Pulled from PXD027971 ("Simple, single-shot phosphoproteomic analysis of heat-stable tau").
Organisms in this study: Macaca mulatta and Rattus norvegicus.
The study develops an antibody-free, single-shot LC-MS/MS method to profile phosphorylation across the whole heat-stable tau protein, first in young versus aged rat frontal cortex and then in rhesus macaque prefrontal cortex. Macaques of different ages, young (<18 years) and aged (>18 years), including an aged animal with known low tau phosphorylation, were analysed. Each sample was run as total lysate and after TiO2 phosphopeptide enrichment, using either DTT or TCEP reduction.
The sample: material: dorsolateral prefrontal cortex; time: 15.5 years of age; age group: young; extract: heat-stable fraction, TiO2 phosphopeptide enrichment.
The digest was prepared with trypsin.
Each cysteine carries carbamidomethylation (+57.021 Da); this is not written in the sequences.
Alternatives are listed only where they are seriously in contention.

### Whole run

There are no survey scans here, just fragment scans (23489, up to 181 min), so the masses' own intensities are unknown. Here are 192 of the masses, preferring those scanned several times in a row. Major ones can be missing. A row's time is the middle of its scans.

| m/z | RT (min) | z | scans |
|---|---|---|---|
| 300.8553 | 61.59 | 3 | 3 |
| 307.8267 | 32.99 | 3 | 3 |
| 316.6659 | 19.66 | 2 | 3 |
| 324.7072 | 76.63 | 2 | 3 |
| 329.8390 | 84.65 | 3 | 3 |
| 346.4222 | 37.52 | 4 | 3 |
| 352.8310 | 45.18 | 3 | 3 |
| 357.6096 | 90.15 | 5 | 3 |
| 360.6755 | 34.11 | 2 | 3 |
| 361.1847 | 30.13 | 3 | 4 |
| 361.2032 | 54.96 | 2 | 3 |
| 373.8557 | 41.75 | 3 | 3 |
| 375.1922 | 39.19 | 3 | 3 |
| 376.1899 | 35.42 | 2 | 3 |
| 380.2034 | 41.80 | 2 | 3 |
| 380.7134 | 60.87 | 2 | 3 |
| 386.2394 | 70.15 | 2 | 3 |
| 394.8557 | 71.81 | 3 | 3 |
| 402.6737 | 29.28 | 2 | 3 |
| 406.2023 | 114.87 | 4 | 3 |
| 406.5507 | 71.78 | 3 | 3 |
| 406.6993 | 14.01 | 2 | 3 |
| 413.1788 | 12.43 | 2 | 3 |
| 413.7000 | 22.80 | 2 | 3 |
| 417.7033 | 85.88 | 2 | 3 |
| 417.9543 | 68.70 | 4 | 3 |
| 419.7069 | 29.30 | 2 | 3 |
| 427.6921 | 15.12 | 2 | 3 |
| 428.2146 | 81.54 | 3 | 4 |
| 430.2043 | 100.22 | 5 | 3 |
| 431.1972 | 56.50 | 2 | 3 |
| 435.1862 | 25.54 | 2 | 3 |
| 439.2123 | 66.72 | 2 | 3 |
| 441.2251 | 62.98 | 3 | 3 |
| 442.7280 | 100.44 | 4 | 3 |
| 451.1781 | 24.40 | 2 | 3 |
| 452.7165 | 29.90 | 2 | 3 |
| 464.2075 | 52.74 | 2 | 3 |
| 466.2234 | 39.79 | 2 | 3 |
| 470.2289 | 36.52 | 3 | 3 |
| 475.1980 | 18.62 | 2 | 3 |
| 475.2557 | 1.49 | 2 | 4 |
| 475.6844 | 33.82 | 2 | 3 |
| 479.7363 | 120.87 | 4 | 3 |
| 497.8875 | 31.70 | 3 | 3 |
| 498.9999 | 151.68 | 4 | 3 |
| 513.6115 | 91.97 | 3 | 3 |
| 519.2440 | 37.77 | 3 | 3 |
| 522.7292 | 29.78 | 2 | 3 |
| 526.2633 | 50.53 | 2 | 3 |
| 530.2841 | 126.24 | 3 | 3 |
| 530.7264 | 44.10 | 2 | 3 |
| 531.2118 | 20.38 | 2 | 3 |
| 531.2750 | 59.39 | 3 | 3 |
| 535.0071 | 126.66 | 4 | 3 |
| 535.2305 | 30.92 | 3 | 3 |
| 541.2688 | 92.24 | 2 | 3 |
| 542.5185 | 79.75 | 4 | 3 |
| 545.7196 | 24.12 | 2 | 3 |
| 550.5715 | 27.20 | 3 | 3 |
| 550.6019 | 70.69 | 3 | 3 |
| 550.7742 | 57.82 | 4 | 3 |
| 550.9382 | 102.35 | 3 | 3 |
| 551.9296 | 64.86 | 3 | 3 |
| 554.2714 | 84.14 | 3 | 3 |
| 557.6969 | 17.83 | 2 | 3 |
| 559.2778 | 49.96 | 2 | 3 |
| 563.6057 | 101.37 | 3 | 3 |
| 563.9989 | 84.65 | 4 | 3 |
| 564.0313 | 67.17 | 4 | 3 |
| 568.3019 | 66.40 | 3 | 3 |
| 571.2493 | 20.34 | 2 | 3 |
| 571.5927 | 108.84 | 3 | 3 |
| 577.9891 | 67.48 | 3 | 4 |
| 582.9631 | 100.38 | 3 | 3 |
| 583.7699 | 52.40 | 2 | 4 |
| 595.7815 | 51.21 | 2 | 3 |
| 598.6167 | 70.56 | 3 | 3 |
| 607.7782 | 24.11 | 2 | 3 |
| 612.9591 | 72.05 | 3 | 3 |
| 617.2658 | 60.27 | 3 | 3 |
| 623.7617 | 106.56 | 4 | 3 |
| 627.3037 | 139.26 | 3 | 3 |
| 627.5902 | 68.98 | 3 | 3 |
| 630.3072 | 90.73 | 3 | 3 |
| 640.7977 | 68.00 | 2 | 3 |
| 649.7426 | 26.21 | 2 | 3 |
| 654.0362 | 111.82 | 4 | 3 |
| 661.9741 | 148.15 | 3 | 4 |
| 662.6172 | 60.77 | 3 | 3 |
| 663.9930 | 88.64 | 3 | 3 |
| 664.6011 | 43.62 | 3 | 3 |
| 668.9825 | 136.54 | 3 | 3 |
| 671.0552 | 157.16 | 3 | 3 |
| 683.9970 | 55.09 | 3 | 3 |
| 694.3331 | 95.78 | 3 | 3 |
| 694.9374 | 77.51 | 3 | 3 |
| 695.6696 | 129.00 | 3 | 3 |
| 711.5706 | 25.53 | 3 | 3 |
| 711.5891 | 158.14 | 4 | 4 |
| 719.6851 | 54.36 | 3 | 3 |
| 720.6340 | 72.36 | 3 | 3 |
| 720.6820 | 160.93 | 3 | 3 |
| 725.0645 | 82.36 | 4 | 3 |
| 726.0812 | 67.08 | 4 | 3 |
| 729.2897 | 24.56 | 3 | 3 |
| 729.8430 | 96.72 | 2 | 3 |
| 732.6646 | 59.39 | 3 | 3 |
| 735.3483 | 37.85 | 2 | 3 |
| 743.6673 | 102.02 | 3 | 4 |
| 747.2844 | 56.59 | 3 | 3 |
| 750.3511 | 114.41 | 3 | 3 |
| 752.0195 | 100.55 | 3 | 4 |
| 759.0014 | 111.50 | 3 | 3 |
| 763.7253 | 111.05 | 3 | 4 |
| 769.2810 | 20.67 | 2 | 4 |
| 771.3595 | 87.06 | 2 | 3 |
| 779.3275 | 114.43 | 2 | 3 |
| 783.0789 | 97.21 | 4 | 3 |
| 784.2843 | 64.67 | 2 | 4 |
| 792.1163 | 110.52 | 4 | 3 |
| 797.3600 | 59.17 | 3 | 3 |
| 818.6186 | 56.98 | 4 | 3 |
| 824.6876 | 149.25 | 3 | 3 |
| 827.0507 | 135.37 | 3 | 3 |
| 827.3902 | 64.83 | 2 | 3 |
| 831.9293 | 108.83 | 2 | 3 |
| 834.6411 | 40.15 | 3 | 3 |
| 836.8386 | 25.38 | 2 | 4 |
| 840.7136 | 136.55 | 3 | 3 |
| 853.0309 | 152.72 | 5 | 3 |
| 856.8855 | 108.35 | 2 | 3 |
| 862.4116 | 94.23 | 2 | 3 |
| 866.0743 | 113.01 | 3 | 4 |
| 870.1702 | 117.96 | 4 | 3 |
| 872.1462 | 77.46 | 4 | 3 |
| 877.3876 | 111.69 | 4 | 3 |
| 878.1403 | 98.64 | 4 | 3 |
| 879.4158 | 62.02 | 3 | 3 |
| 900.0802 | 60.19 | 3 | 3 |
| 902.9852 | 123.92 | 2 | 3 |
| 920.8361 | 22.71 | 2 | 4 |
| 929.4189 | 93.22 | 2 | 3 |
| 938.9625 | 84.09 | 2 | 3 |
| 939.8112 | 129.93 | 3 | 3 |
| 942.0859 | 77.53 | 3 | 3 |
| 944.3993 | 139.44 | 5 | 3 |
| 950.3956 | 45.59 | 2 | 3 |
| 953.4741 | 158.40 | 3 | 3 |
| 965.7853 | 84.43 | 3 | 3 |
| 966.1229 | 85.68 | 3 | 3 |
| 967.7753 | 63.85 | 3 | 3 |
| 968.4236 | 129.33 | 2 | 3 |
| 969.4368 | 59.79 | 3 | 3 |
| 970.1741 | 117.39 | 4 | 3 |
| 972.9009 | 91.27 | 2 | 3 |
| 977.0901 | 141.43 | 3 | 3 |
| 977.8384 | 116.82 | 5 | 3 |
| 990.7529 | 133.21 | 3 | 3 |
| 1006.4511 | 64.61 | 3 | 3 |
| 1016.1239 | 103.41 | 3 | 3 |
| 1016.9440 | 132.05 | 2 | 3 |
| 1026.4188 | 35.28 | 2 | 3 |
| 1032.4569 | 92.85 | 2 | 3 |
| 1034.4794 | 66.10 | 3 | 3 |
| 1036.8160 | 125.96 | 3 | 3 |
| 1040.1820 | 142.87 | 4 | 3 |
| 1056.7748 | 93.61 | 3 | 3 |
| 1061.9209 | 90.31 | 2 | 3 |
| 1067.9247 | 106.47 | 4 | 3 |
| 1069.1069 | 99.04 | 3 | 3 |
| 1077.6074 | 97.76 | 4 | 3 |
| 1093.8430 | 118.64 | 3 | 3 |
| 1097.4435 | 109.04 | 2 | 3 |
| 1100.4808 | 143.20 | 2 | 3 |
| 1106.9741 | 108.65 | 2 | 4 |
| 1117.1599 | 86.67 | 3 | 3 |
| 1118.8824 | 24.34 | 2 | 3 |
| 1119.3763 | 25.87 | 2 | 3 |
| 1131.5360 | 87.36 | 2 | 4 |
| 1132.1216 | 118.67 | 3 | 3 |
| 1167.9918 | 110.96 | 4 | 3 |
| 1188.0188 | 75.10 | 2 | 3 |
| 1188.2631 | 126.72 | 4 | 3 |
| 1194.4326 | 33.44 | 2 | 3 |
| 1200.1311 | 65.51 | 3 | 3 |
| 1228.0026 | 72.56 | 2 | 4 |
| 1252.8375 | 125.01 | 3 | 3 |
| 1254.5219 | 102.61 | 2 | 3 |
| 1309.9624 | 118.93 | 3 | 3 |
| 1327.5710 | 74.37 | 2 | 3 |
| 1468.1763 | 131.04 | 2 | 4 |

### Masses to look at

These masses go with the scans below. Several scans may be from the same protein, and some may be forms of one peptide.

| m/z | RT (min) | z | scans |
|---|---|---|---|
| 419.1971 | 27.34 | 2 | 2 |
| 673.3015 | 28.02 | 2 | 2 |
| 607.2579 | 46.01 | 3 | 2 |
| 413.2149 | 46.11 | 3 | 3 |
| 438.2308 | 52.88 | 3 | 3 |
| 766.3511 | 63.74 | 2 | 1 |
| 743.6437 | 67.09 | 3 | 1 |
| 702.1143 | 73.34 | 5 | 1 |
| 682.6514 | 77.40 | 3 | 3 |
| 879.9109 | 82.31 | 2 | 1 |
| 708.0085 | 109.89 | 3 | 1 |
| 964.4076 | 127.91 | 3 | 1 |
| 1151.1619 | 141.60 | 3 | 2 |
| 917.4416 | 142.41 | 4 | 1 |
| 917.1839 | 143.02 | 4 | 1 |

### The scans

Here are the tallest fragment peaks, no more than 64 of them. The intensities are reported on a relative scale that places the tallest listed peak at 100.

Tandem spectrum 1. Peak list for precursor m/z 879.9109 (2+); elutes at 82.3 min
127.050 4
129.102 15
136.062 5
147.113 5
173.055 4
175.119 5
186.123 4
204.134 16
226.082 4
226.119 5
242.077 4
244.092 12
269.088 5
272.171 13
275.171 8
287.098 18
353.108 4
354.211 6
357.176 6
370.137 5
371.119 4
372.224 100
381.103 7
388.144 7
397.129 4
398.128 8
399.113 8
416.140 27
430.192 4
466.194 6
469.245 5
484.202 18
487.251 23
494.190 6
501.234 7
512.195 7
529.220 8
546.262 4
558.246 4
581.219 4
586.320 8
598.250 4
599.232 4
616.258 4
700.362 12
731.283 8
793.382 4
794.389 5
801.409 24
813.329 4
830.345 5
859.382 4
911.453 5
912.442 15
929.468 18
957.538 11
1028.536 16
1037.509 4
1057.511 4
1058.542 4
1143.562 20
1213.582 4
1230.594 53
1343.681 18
Assignments: 147.11 [y1] | 204.13 [y2] | 275.17 [y3] | 372.22 [y4] | 487.25 [y5] | 586.32 [y6] | 700.36 [y7] | 801.41 [y8] | 929.47 [y9] | 1028.54 [y10] | 1143.56 [y11] | 1230.59 [y12] | 1343.68 [y13] | 173.06 [b2] | 287.10 [b3] | 416.14 [b4] | 529.22 [b5] | 616.26 [b6] | 731.28 [b7] | 830.35 [b8] | 129.10 [y1-H2O] | 186.12 [y2-H2O] | 354.21 [y4-H2O] | 469.25 [y5-H2O] | 911.45 [y9-H2O] | 912.44 [y9-NH3] | 269.09 [b3-H2O] | 398.13 [b4-H2O] | 399.11 [b4-NH3] | 512.20 [b5-NH3] | 598.25 [b6-H2O] | 599.23 [b6-NH3] | 813.33 [b8-NH3] | 388.14 [a4] | 226.08 [internal-NE-H2O] | 226.12 [internal-PAG] | 244.09 [internal-NE] | 357.18 [internal-NEL] | 430.19 [internal-SDVQ]
Sequence: N[+0.9840]GNELSDVQTNVDPAGK
ID confidence: 90%
Other candidates: NGN[+0.9840]ELSDVQTNVDPAGK, 5%
These differ only in where the modification sits.
Source protein: Ig-like domain-containing protein (EGK_02589, G7N2S2)

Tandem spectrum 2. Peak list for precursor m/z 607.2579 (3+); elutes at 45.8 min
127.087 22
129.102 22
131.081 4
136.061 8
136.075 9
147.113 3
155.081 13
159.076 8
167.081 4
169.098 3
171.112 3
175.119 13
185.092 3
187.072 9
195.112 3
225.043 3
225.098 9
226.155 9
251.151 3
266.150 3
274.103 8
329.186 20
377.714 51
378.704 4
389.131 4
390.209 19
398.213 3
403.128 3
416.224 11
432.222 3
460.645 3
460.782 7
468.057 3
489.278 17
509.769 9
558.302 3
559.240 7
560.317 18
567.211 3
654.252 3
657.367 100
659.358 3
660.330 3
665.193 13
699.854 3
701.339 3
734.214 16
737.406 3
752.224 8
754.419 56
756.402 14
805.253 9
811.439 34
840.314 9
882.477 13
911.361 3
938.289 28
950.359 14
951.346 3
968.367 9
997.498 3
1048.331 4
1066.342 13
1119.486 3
Assignments: 175.12 [y1] | 390.21 [y4] | 489.28 [y5] | 560.32 [y6] | 657.37 [y7] | 329.19 [y7(2+)] | 754.42 [y8] | 377.71 [y8(2+)] | 811.44 [y9] | 882.48 [y10] | 997.50 [y11] | 225.10 [b2] | 665.19 [b6] | 752.22 [b7] | 938.29 [b9] | 1066.34 [b11] | 567.21 [b6-H3PO4] | 654.25 [b7-H3PO4] | 734.21 [b7-H2O] | 805.25 [b8-H2O] | 403.13 [b8-H2O(2+)] | 840.31 [b9-H3PO4] | 460.65 [b9-H2O(2+)] | 968.37 [b11-H3PO4] | 1048.33 [b11-H2O] | 127.09 [internal-GP-CO] | 131.08 [internal-TG-CO] | 155.08 [internal-GP] | 159.08 [internal-TG] | 169.10 [internal-PA] | 171.11 [internal-AV] | 187.07 [internal-AD] | 195.11 [internal-PP] | 266.15 [internal-PPA] | 274.10 [internal-TGD] | 389.13 [internal-DSAD]
Sequence: HSS[+79.9663]TGDSADAGPPAVGSAR
ID confidence: 65%
Other candidates: HSST[+79.9663]GDSADAGPPAVGSAR, 30%
These differ only in where the modification sits.
Source protein: Capping protein inhibiting regulator of actin dynamics (CRACD, A0A1D5R6L4)

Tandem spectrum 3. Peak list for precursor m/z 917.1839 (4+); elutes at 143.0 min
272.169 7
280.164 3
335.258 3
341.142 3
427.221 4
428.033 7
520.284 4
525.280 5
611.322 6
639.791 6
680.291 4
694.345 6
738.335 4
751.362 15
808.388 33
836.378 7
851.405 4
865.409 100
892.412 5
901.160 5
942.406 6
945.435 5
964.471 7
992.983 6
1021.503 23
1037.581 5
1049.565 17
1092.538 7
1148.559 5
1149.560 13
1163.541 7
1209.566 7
Assignments: 272.17 [y2] | 520.28 [y4] | 694.35 [y6] | 751.36 [y7] | 808.39 [y8] | 865.41 [y9] | 964.47 [y10] | 1021.50 [y11] | 1092.54 [y12] | 1149.56 [y13] | 942.41 [b9] | 1209.57 [b12] | 639.79 [b13-H2O(2+)] | 341.14 [internal-GPEG]
Sequence: AGLGHIS[+79.9663]PEGPLSLSEGPSVGPEGGPGGAGVGGGSSTFPR
ID confidence: 80%
Other candidates: none close
Source protein: DLG associated protein 3 (DLGAP3, F7ATM3), if the peptide is right

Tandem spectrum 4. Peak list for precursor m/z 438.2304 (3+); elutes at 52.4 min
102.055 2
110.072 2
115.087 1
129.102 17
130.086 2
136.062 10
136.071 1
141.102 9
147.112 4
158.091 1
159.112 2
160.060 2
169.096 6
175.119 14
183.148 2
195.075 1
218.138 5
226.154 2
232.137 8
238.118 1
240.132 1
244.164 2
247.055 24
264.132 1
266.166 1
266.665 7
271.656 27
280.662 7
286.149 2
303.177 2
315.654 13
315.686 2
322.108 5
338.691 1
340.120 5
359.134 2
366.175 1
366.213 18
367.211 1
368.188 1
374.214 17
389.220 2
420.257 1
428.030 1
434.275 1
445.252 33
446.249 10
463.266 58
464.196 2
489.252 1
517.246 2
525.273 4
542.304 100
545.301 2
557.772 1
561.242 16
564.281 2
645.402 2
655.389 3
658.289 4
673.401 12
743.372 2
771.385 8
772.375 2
Assignments: 175.12 [y1] | 303.18 [y2] | 374.21 [y3] | 445.25 [y4] | 542.30 [y5] | 271.66 [y5(2+)] | 655.39 [y6] | 226.15 [b2] | 561.24 [b5] | 658.29 [b6] | 771.39 [b7] | 158.09 [y1-NH3] | 286.15 [y2-NH3] | 525.27 [y5-NH3] | 366.21 [b4-H3PO4] | 463.27 [b5-H3PO4] | 232.14 [b5-H3PO4(2+)] | 280.66 [b6-H3PO4(2+)] | 673.40 [b7-H3PO4] | 141.10 [internal-PA-CO] | 169.10 [internal-PA] | 240.13 [internal-PAA]
Sequence: KPAS[+79.9663]PPLPAAQR
ID confidence: 99%
Other candidates: none close
Source protein: Capping protein inhibiting regulator of actin dynamics (CRACD, A0A1D5R6L4)

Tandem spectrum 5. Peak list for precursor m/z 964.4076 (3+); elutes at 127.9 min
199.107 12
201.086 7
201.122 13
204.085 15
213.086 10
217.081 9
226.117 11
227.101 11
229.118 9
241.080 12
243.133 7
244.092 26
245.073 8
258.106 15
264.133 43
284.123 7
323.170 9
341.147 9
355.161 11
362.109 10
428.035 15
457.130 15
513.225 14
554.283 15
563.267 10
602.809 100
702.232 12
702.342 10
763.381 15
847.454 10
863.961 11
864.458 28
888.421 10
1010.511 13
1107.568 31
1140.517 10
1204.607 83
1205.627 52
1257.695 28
Assignments: 847.45 [y7] | 1010.51 [y8] | 1107.57 [y9] | 554.28 [y9(2+)] | 1204.61 [y10] | 602.81 [y10(2+)]
Sequence: AGSS[+79.9663]QDDQEDASDDALPPYSELELTR with an M+2 precursor
ID confidence: 20%
Other candidates: AGS[+79.9663]SQDDQEDASDDALPPYSELELTR with an M+2 precursor, 20%; AGSSQDDQEDAS[+79.9663]DDALPPYSELELTR with an M+2 precursor, 15%
These differ only in where the modification sits.
Source protein: Immunoglobulin like domain containing receptor 2 (ILDR2, A0A5F7Z9Y2), if the peptide is right

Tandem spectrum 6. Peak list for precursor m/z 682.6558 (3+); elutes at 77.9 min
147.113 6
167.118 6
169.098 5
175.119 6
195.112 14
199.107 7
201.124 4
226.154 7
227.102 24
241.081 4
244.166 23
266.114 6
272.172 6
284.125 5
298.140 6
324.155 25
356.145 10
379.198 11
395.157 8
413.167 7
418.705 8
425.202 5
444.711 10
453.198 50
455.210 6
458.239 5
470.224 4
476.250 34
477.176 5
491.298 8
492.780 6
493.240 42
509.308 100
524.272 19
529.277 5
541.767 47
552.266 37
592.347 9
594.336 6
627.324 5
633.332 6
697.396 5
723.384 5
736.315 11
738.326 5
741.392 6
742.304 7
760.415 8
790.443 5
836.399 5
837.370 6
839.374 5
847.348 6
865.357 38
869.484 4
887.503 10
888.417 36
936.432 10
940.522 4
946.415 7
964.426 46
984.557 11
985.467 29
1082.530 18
Assignments: 147.11 [y1] | 244.17 [y2] | 509.31 [y5] | 888.42 [y8] | 444.71 [y8(2+)] | 985.47 [y9] | 493.24 [y9(2+)] | 1082.53 [y10] | 541.77 [y10(2+)] | 284.13 [b3] | 413.17 [b4] | 736.32 [b7] | 865.36 [b8] | 964.43 [b9] | 226.15 [y2-H2O] | 592.35 [y6-H3PO4] | 790.44 [y8-H3PO4] | 887.50 [y9-H3PO4] | 984.56 [y10-H3PO4] | 492.78 [y10-H3PO4(2+)] | 266.11 [b3-H2O] | 395.16 [b4-H2O] | 847.35 [b8-H2O] | 946.42 [b9-H2O] | 936.43 [a9] | 167.12 [internal-PP-CO] | 169.10 [internal-PA] | 195.11 [internal-PP] | 199.11 [internal-PT] | 227.10 [internal-PE] | 324.16 [internal-PEP] | 356.15 [internal-PEE] | 453.20 [internal-EPPE] | 477.18 [internal-PPTT[+79.9663]] | 552.27 [internal-PPEEV]
Sequence: EGPEPPEEVPPPTT[+79.9663]PPAPK
ID confidence: 95%
Other candidates: none close
Source protein: Protein PRRC2A (PRRC2A, Q5TM26)

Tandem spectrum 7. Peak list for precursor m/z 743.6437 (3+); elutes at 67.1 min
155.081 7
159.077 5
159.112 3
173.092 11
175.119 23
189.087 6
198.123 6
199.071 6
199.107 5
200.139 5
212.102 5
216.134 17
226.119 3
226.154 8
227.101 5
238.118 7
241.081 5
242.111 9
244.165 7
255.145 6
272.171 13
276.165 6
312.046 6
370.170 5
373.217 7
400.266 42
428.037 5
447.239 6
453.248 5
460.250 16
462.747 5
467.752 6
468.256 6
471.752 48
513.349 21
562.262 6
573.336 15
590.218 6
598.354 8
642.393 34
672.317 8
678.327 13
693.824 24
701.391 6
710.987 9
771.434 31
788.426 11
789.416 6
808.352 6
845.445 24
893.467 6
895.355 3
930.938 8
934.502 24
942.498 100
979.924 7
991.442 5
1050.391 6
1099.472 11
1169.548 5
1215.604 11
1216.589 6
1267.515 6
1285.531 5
Assignments: 175.12 [y1] | 400.27 [y3] | 513.35 [y4] | 642.39 [y5] | 771.43 [y6] | 934.50 [y7] | 467.75 [y7(2+)] | 173.09 [b2] | 979.92 [y16-H3PO4(2+)] | 155.08 [b2-H2O] | 242.11 [b3-H3PO4] | 710.99 [parent-H3PO4(3+)] | 468.26 [y7(2+) iso1]
Sequence: TAS[+79.9663]ETRS[+79.9663]EGSEYEEIPKR
ID confidence: 30%
Other candidates: TAS[+79.9663]ETRSEGS[+79.9663]EYEEIPKR, 15%; TAS[+79.9663]ET[+79.9663]RSEGSEYEEIPKR, 15%; TASETRS[+79.9663]EGS[+79.9663]EYEEIPKR, 10%
These differ only in where the modification sits.
Source protein: Protein PRRC2A (PRRC2A, Q5TM26), if the peptide is right

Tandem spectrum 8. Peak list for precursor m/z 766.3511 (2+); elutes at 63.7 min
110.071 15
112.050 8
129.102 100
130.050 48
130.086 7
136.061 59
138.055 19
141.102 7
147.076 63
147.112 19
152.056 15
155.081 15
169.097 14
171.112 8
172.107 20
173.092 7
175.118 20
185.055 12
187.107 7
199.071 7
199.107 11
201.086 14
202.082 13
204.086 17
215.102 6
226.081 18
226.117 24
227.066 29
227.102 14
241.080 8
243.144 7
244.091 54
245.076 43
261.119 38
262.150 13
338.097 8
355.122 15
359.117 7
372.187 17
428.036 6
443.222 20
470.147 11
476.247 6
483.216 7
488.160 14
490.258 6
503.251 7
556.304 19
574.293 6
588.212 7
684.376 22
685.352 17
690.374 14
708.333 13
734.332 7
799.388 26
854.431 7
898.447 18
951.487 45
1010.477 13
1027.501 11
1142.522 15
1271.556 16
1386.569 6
Assignments: 147.08 [y1] | 261.12 [y2] | 243.14 [b2] | 372.19 [b3] | 443.22 [b4] | 556.30 [b5] | 684.38 [b6] | 799.39 [b7] | 898.45 [b8] | 1027.50 [b9] | 1142.52 [b10] | 1271.56 [b11] | 130.05 [y1-NH3] | 244.09 [y2-NH3] | 488.16 [y4-NH3] | 226.12 [b2-NH3] | 1010.48 [b9-NH3] | 359.12 [internal-DEN]
Sequence: NKEALQDVEDENQ
ID confidence: 98%
Other candidates: none close
Source protein: 14-3-3 protein epsilon (Ywhae, P62260, Rattus norvegicus)

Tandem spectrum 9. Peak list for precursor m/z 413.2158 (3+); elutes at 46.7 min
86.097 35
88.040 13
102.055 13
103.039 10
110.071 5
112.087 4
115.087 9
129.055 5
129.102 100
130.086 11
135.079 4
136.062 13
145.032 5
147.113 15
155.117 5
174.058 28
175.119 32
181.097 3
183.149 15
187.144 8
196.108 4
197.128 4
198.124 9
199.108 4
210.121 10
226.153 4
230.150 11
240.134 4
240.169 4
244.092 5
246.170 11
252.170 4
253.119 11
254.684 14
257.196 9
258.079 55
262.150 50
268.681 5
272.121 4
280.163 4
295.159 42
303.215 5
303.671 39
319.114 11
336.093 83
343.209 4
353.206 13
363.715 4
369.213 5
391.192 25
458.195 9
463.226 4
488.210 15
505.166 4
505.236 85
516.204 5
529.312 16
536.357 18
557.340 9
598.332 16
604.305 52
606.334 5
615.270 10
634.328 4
Assignments: 175.12 [y1] | 262.15 [y2] | 391.19 [y3] | 505.24 [y4] | 253.12 [y4(2+)] | 604.31 [y5] | 257.20 [b2] | 129.10 [b2(2+)] | 634.33 [b5] | 488.21 [y4-NH3] | 240.17 [b2-NH3] | 536.36 [b5-H3PO4] | 268.68 [b5-H3PO4(2+)] | 606.33 [a5] | 244.09 [internal-NE] | 86.10 [immonium L/I] | 102.06 [immonium E] | 112.09 [immonium R-NH3]
Sequence: KKS[+79.9663]PIVNESR
ID confidence: 99%
Other candidates: none close
Source protein: Serine/threonine-protein kinase PRP4 homolog (PRP4K, H9G1E3)

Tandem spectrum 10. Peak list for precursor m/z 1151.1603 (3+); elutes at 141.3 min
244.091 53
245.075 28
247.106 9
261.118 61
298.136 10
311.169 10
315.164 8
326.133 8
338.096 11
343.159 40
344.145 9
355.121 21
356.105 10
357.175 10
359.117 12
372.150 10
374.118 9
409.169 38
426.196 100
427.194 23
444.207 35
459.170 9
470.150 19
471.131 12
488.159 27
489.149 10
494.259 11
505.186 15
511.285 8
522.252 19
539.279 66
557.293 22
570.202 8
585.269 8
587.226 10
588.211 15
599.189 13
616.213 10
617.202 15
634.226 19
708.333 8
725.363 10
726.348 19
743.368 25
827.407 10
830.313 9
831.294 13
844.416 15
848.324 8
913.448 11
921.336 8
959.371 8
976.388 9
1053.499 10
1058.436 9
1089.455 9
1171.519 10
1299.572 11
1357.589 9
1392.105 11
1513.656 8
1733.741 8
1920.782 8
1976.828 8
Assignments: 261.12 [y2] | 505.19 [y4] | 634.23 [y5] | 848.32 [y7] | 976.39 [y8] | 1089.46 [y9] | 343.16 [b3] | 444.21 [b4] | 557.29 [b5] | 743.37 [b6] | 844.42 [b7] | 1920.78 [b17] | 244.09 [y2-NH3] | 372.15 [y3-H2O] | 488.16 [y4-NH3] | 616.21 [y5-H2O] | 617.20 [y5-NH3] | 830.31 [y7-H2O] | 831.29 [y7-NH3] | 1513.66 [y13-H2O] | 326.13 [b3-NH3] | 426.20 [b4-H2O] | 539.28 [b5-H2O] | 725.36 [b6-H2O] | 726.35 [b6-NH3] | 315.16 [a3] | 245.08 [internal-ED] | 344.15 [internal-DVE] | 356.11 [internal-EDE-H2O] | 357.18 [internal-LQD] | 359.12 [internal-DEN] | 374.12 [internal-EDE] | 459.17 [internal-DVED]
Sequence: DNLTLWTSDMQGDGEEQNKEALQDVEDENQ
ID confidence: 90%
Other candidates: none close
Source protein: 14-3-3 protein epsilon (Ywhae, P62260, Rattus norvegicus)

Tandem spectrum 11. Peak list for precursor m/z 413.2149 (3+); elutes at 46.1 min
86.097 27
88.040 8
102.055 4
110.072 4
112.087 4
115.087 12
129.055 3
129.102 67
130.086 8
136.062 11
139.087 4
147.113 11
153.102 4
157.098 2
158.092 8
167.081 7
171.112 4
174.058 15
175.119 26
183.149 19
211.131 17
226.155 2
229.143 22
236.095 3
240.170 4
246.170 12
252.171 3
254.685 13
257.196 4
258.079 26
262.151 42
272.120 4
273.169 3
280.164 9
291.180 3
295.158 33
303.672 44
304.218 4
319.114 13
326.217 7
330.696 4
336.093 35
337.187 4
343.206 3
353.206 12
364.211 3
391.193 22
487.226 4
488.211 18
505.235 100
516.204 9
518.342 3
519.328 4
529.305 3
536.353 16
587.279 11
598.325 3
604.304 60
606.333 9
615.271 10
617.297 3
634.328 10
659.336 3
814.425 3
Same precursor as scan 9. Recurring here: that scan's b2, b2(2+), b5, y1, y2, y3, y4 and y5.
Assignments: 175.12 [y1] | 262.15 [y2] | 391.19 [y3] | 505.24 [y4] | 604.30 [y5] | 257.20 [b2] | 129.10 [b2(2+)] | 634.33 [b5] | 158.09 [y1-NH3] | 487.23 [y4-H2O] | 488.21 [y4-NH3] | 587.28 [y5-NH3] | 240.17 [b2-NH3] | 326.22 [b3-H3PO4] | 536.35 [b5-H3PO4] | 606.33 [a5] | 86.10 [immonium L/I] | 102.06 [immonium E] | 112.09 [immonium R-NH3]
Sequence: KKS[+79.9663]PIVNESR
ID confidence: 99%
Other candidates: none close
Source protein: Serine/threonine-protein kinase PRP4 homolog (PRP4K, H9G1E3)

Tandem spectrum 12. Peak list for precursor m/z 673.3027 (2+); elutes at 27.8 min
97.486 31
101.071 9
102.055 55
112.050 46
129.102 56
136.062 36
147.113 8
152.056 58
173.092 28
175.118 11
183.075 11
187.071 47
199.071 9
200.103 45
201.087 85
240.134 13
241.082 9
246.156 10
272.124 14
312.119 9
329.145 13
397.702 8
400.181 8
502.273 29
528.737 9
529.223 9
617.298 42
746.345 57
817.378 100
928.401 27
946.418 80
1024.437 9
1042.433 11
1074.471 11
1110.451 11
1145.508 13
Assignments: 175.12 [y1] | 246.16 [y2] | 502.27 [y4] | 617.30 [y5] | 746.35 [y6] | 817.38 [y7] | 946.42 [y8] | 1074.47 [y9] | 1145.51 [y10] | 201.09 [b2] | 272.12 [b3] | 400.18 [b4] | 529.22 [b5] | 928.40 [y8-H2O] | 528.74 [y9-H2O(2+)] | 183.08 [b2-H2O] | 173.09 [a2] | 200.10 [internal-AQ] | 329.15 [internal-EAQ] | 101.07 [immonium Q] | 102.06 [immonium E]
Sequence: AEAQEAEDQQAR
ID confidence: 99%
Other candidates: none close
Source protein: Proprotein convertase subtilisin/kexin type 1 inhibitor (PCSK1N, F7G8B6)

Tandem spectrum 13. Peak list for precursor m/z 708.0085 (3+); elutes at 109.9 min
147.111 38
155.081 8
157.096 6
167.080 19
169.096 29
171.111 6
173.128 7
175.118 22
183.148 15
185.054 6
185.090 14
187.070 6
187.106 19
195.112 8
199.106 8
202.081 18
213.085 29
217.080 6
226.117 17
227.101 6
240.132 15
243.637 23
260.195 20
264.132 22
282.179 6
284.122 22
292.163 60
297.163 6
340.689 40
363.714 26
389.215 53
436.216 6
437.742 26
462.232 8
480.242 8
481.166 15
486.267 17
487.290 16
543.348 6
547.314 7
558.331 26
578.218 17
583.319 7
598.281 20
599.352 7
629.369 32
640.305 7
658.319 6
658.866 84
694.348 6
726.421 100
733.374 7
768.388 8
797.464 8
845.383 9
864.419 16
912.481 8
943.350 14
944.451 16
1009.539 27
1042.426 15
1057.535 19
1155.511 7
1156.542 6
Assignments: 175.12 [y1] | 487.29 [y4] | 558.33 [y5] | 629.37 [y6] | 726.42 [y7] | 363.71 [y7(2+)] | 797.46 [y8] | 912.48 [y9] | 1009.54 [y10] | 202.08 [b2] | 598.28 [b6] | 768.39 [b8] | 185.05 [b2-NH3] | 240.13 [internal-APA] | 282.18 [internal-PAL] | 284.12 [internal-DPA]
Sequence: NSDPALGLDDDPDAPAAQLAR
ID confidence: 99%
Other candidates: none close
Source protein: Proprotein convertase subtilisin/kexin type 1 inhibitor (PCSK1N, F7G8B6)

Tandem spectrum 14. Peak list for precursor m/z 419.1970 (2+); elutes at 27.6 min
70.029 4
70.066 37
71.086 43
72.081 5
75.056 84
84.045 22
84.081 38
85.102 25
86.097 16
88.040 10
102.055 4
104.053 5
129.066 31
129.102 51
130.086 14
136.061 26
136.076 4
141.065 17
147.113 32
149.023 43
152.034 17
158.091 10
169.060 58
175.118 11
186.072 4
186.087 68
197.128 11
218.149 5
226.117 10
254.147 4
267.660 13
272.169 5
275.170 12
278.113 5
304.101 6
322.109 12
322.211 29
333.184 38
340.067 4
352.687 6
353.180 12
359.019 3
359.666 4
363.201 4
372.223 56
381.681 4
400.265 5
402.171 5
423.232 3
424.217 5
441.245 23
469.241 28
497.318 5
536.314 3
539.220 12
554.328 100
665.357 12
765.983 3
Assignments: 147.11 [y1] | 218.15 [y2] | 275.17 [y3] | 372.22 [y4] | 539.22 [y5] | 186.09 [b2] | 129.10 [y1-H2O] | 130.09 [y1-NH3] | 441.25 [y5-H3PO4] | 554.33 [y6-H3PO4] | 381.68 [y7-H2O(2+)] | 169.06 [b2-NH3] | 158.09 [a2] | 226.12 [internal-PGA] | 70.07 [immonium P] | 84.05 [immonium Q-NH3] | 84.08 [immonium K-NH3] | 86.10 [immonium L/I]
Sequence: GQLS[+79.9663]PGAK
ID confidence: 99%
Other candidates: none close
Source protein: Erythrocyte membrane protein band 4.1 like 4B (EPB41L4B, A0A5F8A6M0)

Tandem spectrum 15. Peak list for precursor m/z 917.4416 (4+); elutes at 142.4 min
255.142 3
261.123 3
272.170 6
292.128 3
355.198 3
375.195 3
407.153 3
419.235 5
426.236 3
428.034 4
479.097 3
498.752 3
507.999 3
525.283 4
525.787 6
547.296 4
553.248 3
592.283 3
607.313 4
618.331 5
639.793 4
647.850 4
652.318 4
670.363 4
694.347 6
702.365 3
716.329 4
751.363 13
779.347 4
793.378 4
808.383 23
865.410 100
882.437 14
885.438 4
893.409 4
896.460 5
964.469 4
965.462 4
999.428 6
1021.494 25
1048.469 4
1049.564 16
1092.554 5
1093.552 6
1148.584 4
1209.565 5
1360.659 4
Assignments: 272.17 [y2] | 419.24 [y3] | 607.31 [y5] | 694.35 [y6] | 751.36 [y7] | 808.38 [y8] | 865.41 [y9] | 964.47 [y10] | 1021.49 [y11] | 1092.55 [y12] | 652.32 [y15(2+)] | 1360.66 [y16] | 999.43 [b10] | 1209.57 [b12] | 255.14 [y2-NH3] | 618.33 [b7-H3PO4] | 639.79 [b13-H2O(2+)] | 355.20 [internal-GPLS] | 1093.55 [y12 iso1]
Sequence: AGLGHIS[+79.9663]PEGPLSLSEGPSVGPEGGPGGAGVGGGSSTFPR with an M+1 precursor
ID confidence: 85%
Other candidates: none close
Source protein: DLG associated protein 3 (DLGAP3, F7ATM3)

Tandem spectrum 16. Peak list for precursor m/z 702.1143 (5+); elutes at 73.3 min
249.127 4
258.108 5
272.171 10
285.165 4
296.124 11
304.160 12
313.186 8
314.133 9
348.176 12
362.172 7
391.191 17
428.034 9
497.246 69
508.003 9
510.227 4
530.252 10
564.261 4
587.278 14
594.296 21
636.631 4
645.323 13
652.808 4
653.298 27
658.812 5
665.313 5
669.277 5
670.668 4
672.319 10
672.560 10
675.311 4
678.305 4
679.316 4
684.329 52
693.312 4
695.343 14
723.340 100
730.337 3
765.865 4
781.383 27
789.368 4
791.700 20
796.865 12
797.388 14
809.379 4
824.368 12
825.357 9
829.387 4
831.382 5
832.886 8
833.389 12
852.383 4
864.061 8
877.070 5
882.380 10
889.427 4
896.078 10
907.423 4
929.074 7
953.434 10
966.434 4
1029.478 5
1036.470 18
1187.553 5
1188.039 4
Assignments: 304.16 [y2] | 530.25 [y4] | 587.28 [y5] | 684.33 [y6] | 781.38 [y7] | 391.19 [y7(2+)] | 824.37 [y22(3+)] | 285.17 [b3] | 497.25 [b5] | 249.13 [b5(2+)] | 594.30 [b6] | 723.34 [b7] | 362.17 [b7(2+)] | 907.42 [b9] | 1036.47 [b10] | 765.87 [y14-H3PO4(2+)] | 809.38 [y15-H3PO4(2+)] | 966.43 [y18-H3PO4(2+)] | 889.43 [b9-H2O] | 510.23 [b10-NH3(2+)] | 730.34 [b14-H2O(2+)] | 695.34 [a7] | 258.11 [internal-QE] | 296.12 [internal-EPS-H2O] | 313.19 [internal-PSK] | 314.13 [internal-EPS]
Sequence: AGRPDPEPSEPSKEGQESSDRQPPS[+79.9663]PPGPEER
ID confidence: 80%
Other candidates: AGRPDPEPSEPSKEGQESS[+79.9663]DRQPPSPPGPEER, 5%
These differ only in where the modification sits.
Source protein: Capping protein inhibiting regulator of actin dynamics (CRACD, A0A1D5R6L4)

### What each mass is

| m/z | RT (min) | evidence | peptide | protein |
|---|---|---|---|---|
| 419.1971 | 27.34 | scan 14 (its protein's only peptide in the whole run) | GQLS[+79.9663]PGAK | EPB41L4B (rests on one peptide) |
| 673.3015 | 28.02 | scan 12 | AEAQEAEDQQAR | PCSK1N |
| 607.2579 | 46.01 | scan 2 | HSS[+79.9663]TGDSADAGPPAVGSAR (site uncertain) | CRACD |
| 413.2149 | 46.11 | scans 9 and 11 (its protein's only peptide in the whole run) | KKS[+79.9663]PIVNESR | PRP4K (rests on one peptide) |
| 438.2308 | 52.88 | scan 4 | KPAS[+79.9663]PPLPAAQR | CRACD |
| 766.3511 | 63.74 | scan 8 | NKEALQDVEDENQ | Ywhae |
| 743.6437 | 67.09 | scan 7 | TAS[+79.9663]ETRS[+79.9663]EGSEYEEIPKR (only a guess) | PRRC2A, if the peptide is right |
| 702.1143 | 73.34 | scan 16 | AGRPDPEPSEPSKEGQESSDRQPPS[+79.9663]PPGPEER (site uncertain) | CRACD |
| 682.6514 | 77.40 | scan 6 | EGPEPPEEVPPPTT[+79.9663]PPAPK | PRRC2A |
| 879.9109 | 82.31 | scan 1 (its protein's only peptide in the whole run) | N[+0.9840]GNELSDVQTNVDPAGK (site uncertain) | Ig-like domain-containing protein (G7N2S2) (rests on one peptide) |
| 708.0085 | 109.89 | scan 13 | NSDPALGLDDDPDAPAAQLAR | PCSK1N |
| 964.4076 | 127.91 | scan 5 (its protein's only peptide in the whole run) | AGSS[+79.9663]QDDQEDASDDALPPYSELELTR with an M+2 precursor (only a guess) | ILDR2, if the peptide is right (rests on one peptide) |
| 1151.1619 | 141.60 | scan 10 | DNLTLWTSDMQGDGEEQNKEALQDVEDENQ | Ywhae |
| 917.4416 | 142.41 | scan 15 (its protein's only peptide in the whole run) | AGLGHIS[+79.9663]PEGPLSLSEGPSVGPEGGPGGAGVGGGSSTFPR with an M+1 precursor | DLGAP3 (rests on one peptide) |
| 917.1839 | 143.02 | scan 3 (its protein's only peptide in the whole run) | AGLGHIS[+79.9663]PEGPLSLSEGPSVGPEGGPGGAGVGGGSSTFPR (uncertain) | DLGAP3, if the peptide is right (rests on one peptide) |

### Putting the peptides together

- Scans 2, 4 and 16: 3 peptides of Capping protein inhibiting regulator of actin dynamics (CRACD, A0A1D5R6L4). These scans cover residues 879-897, 1000-1031 and 1046-1057 of its 1240 residues.
- Scans 8 and 10: 2 peptides of 14-3-3 protein epsilon (Ywhae, P62260, Rattus norvegicus). These scans cover residues 226-255 of its 255 residues.
- Scans 12 and 13: 2 peptides of Proprotein convertase subtilisin/kexin type 1 inhibitor (PCSK1N, F7G8B6). These scans cover residues 94-105 and 119-139 of its 261 residues.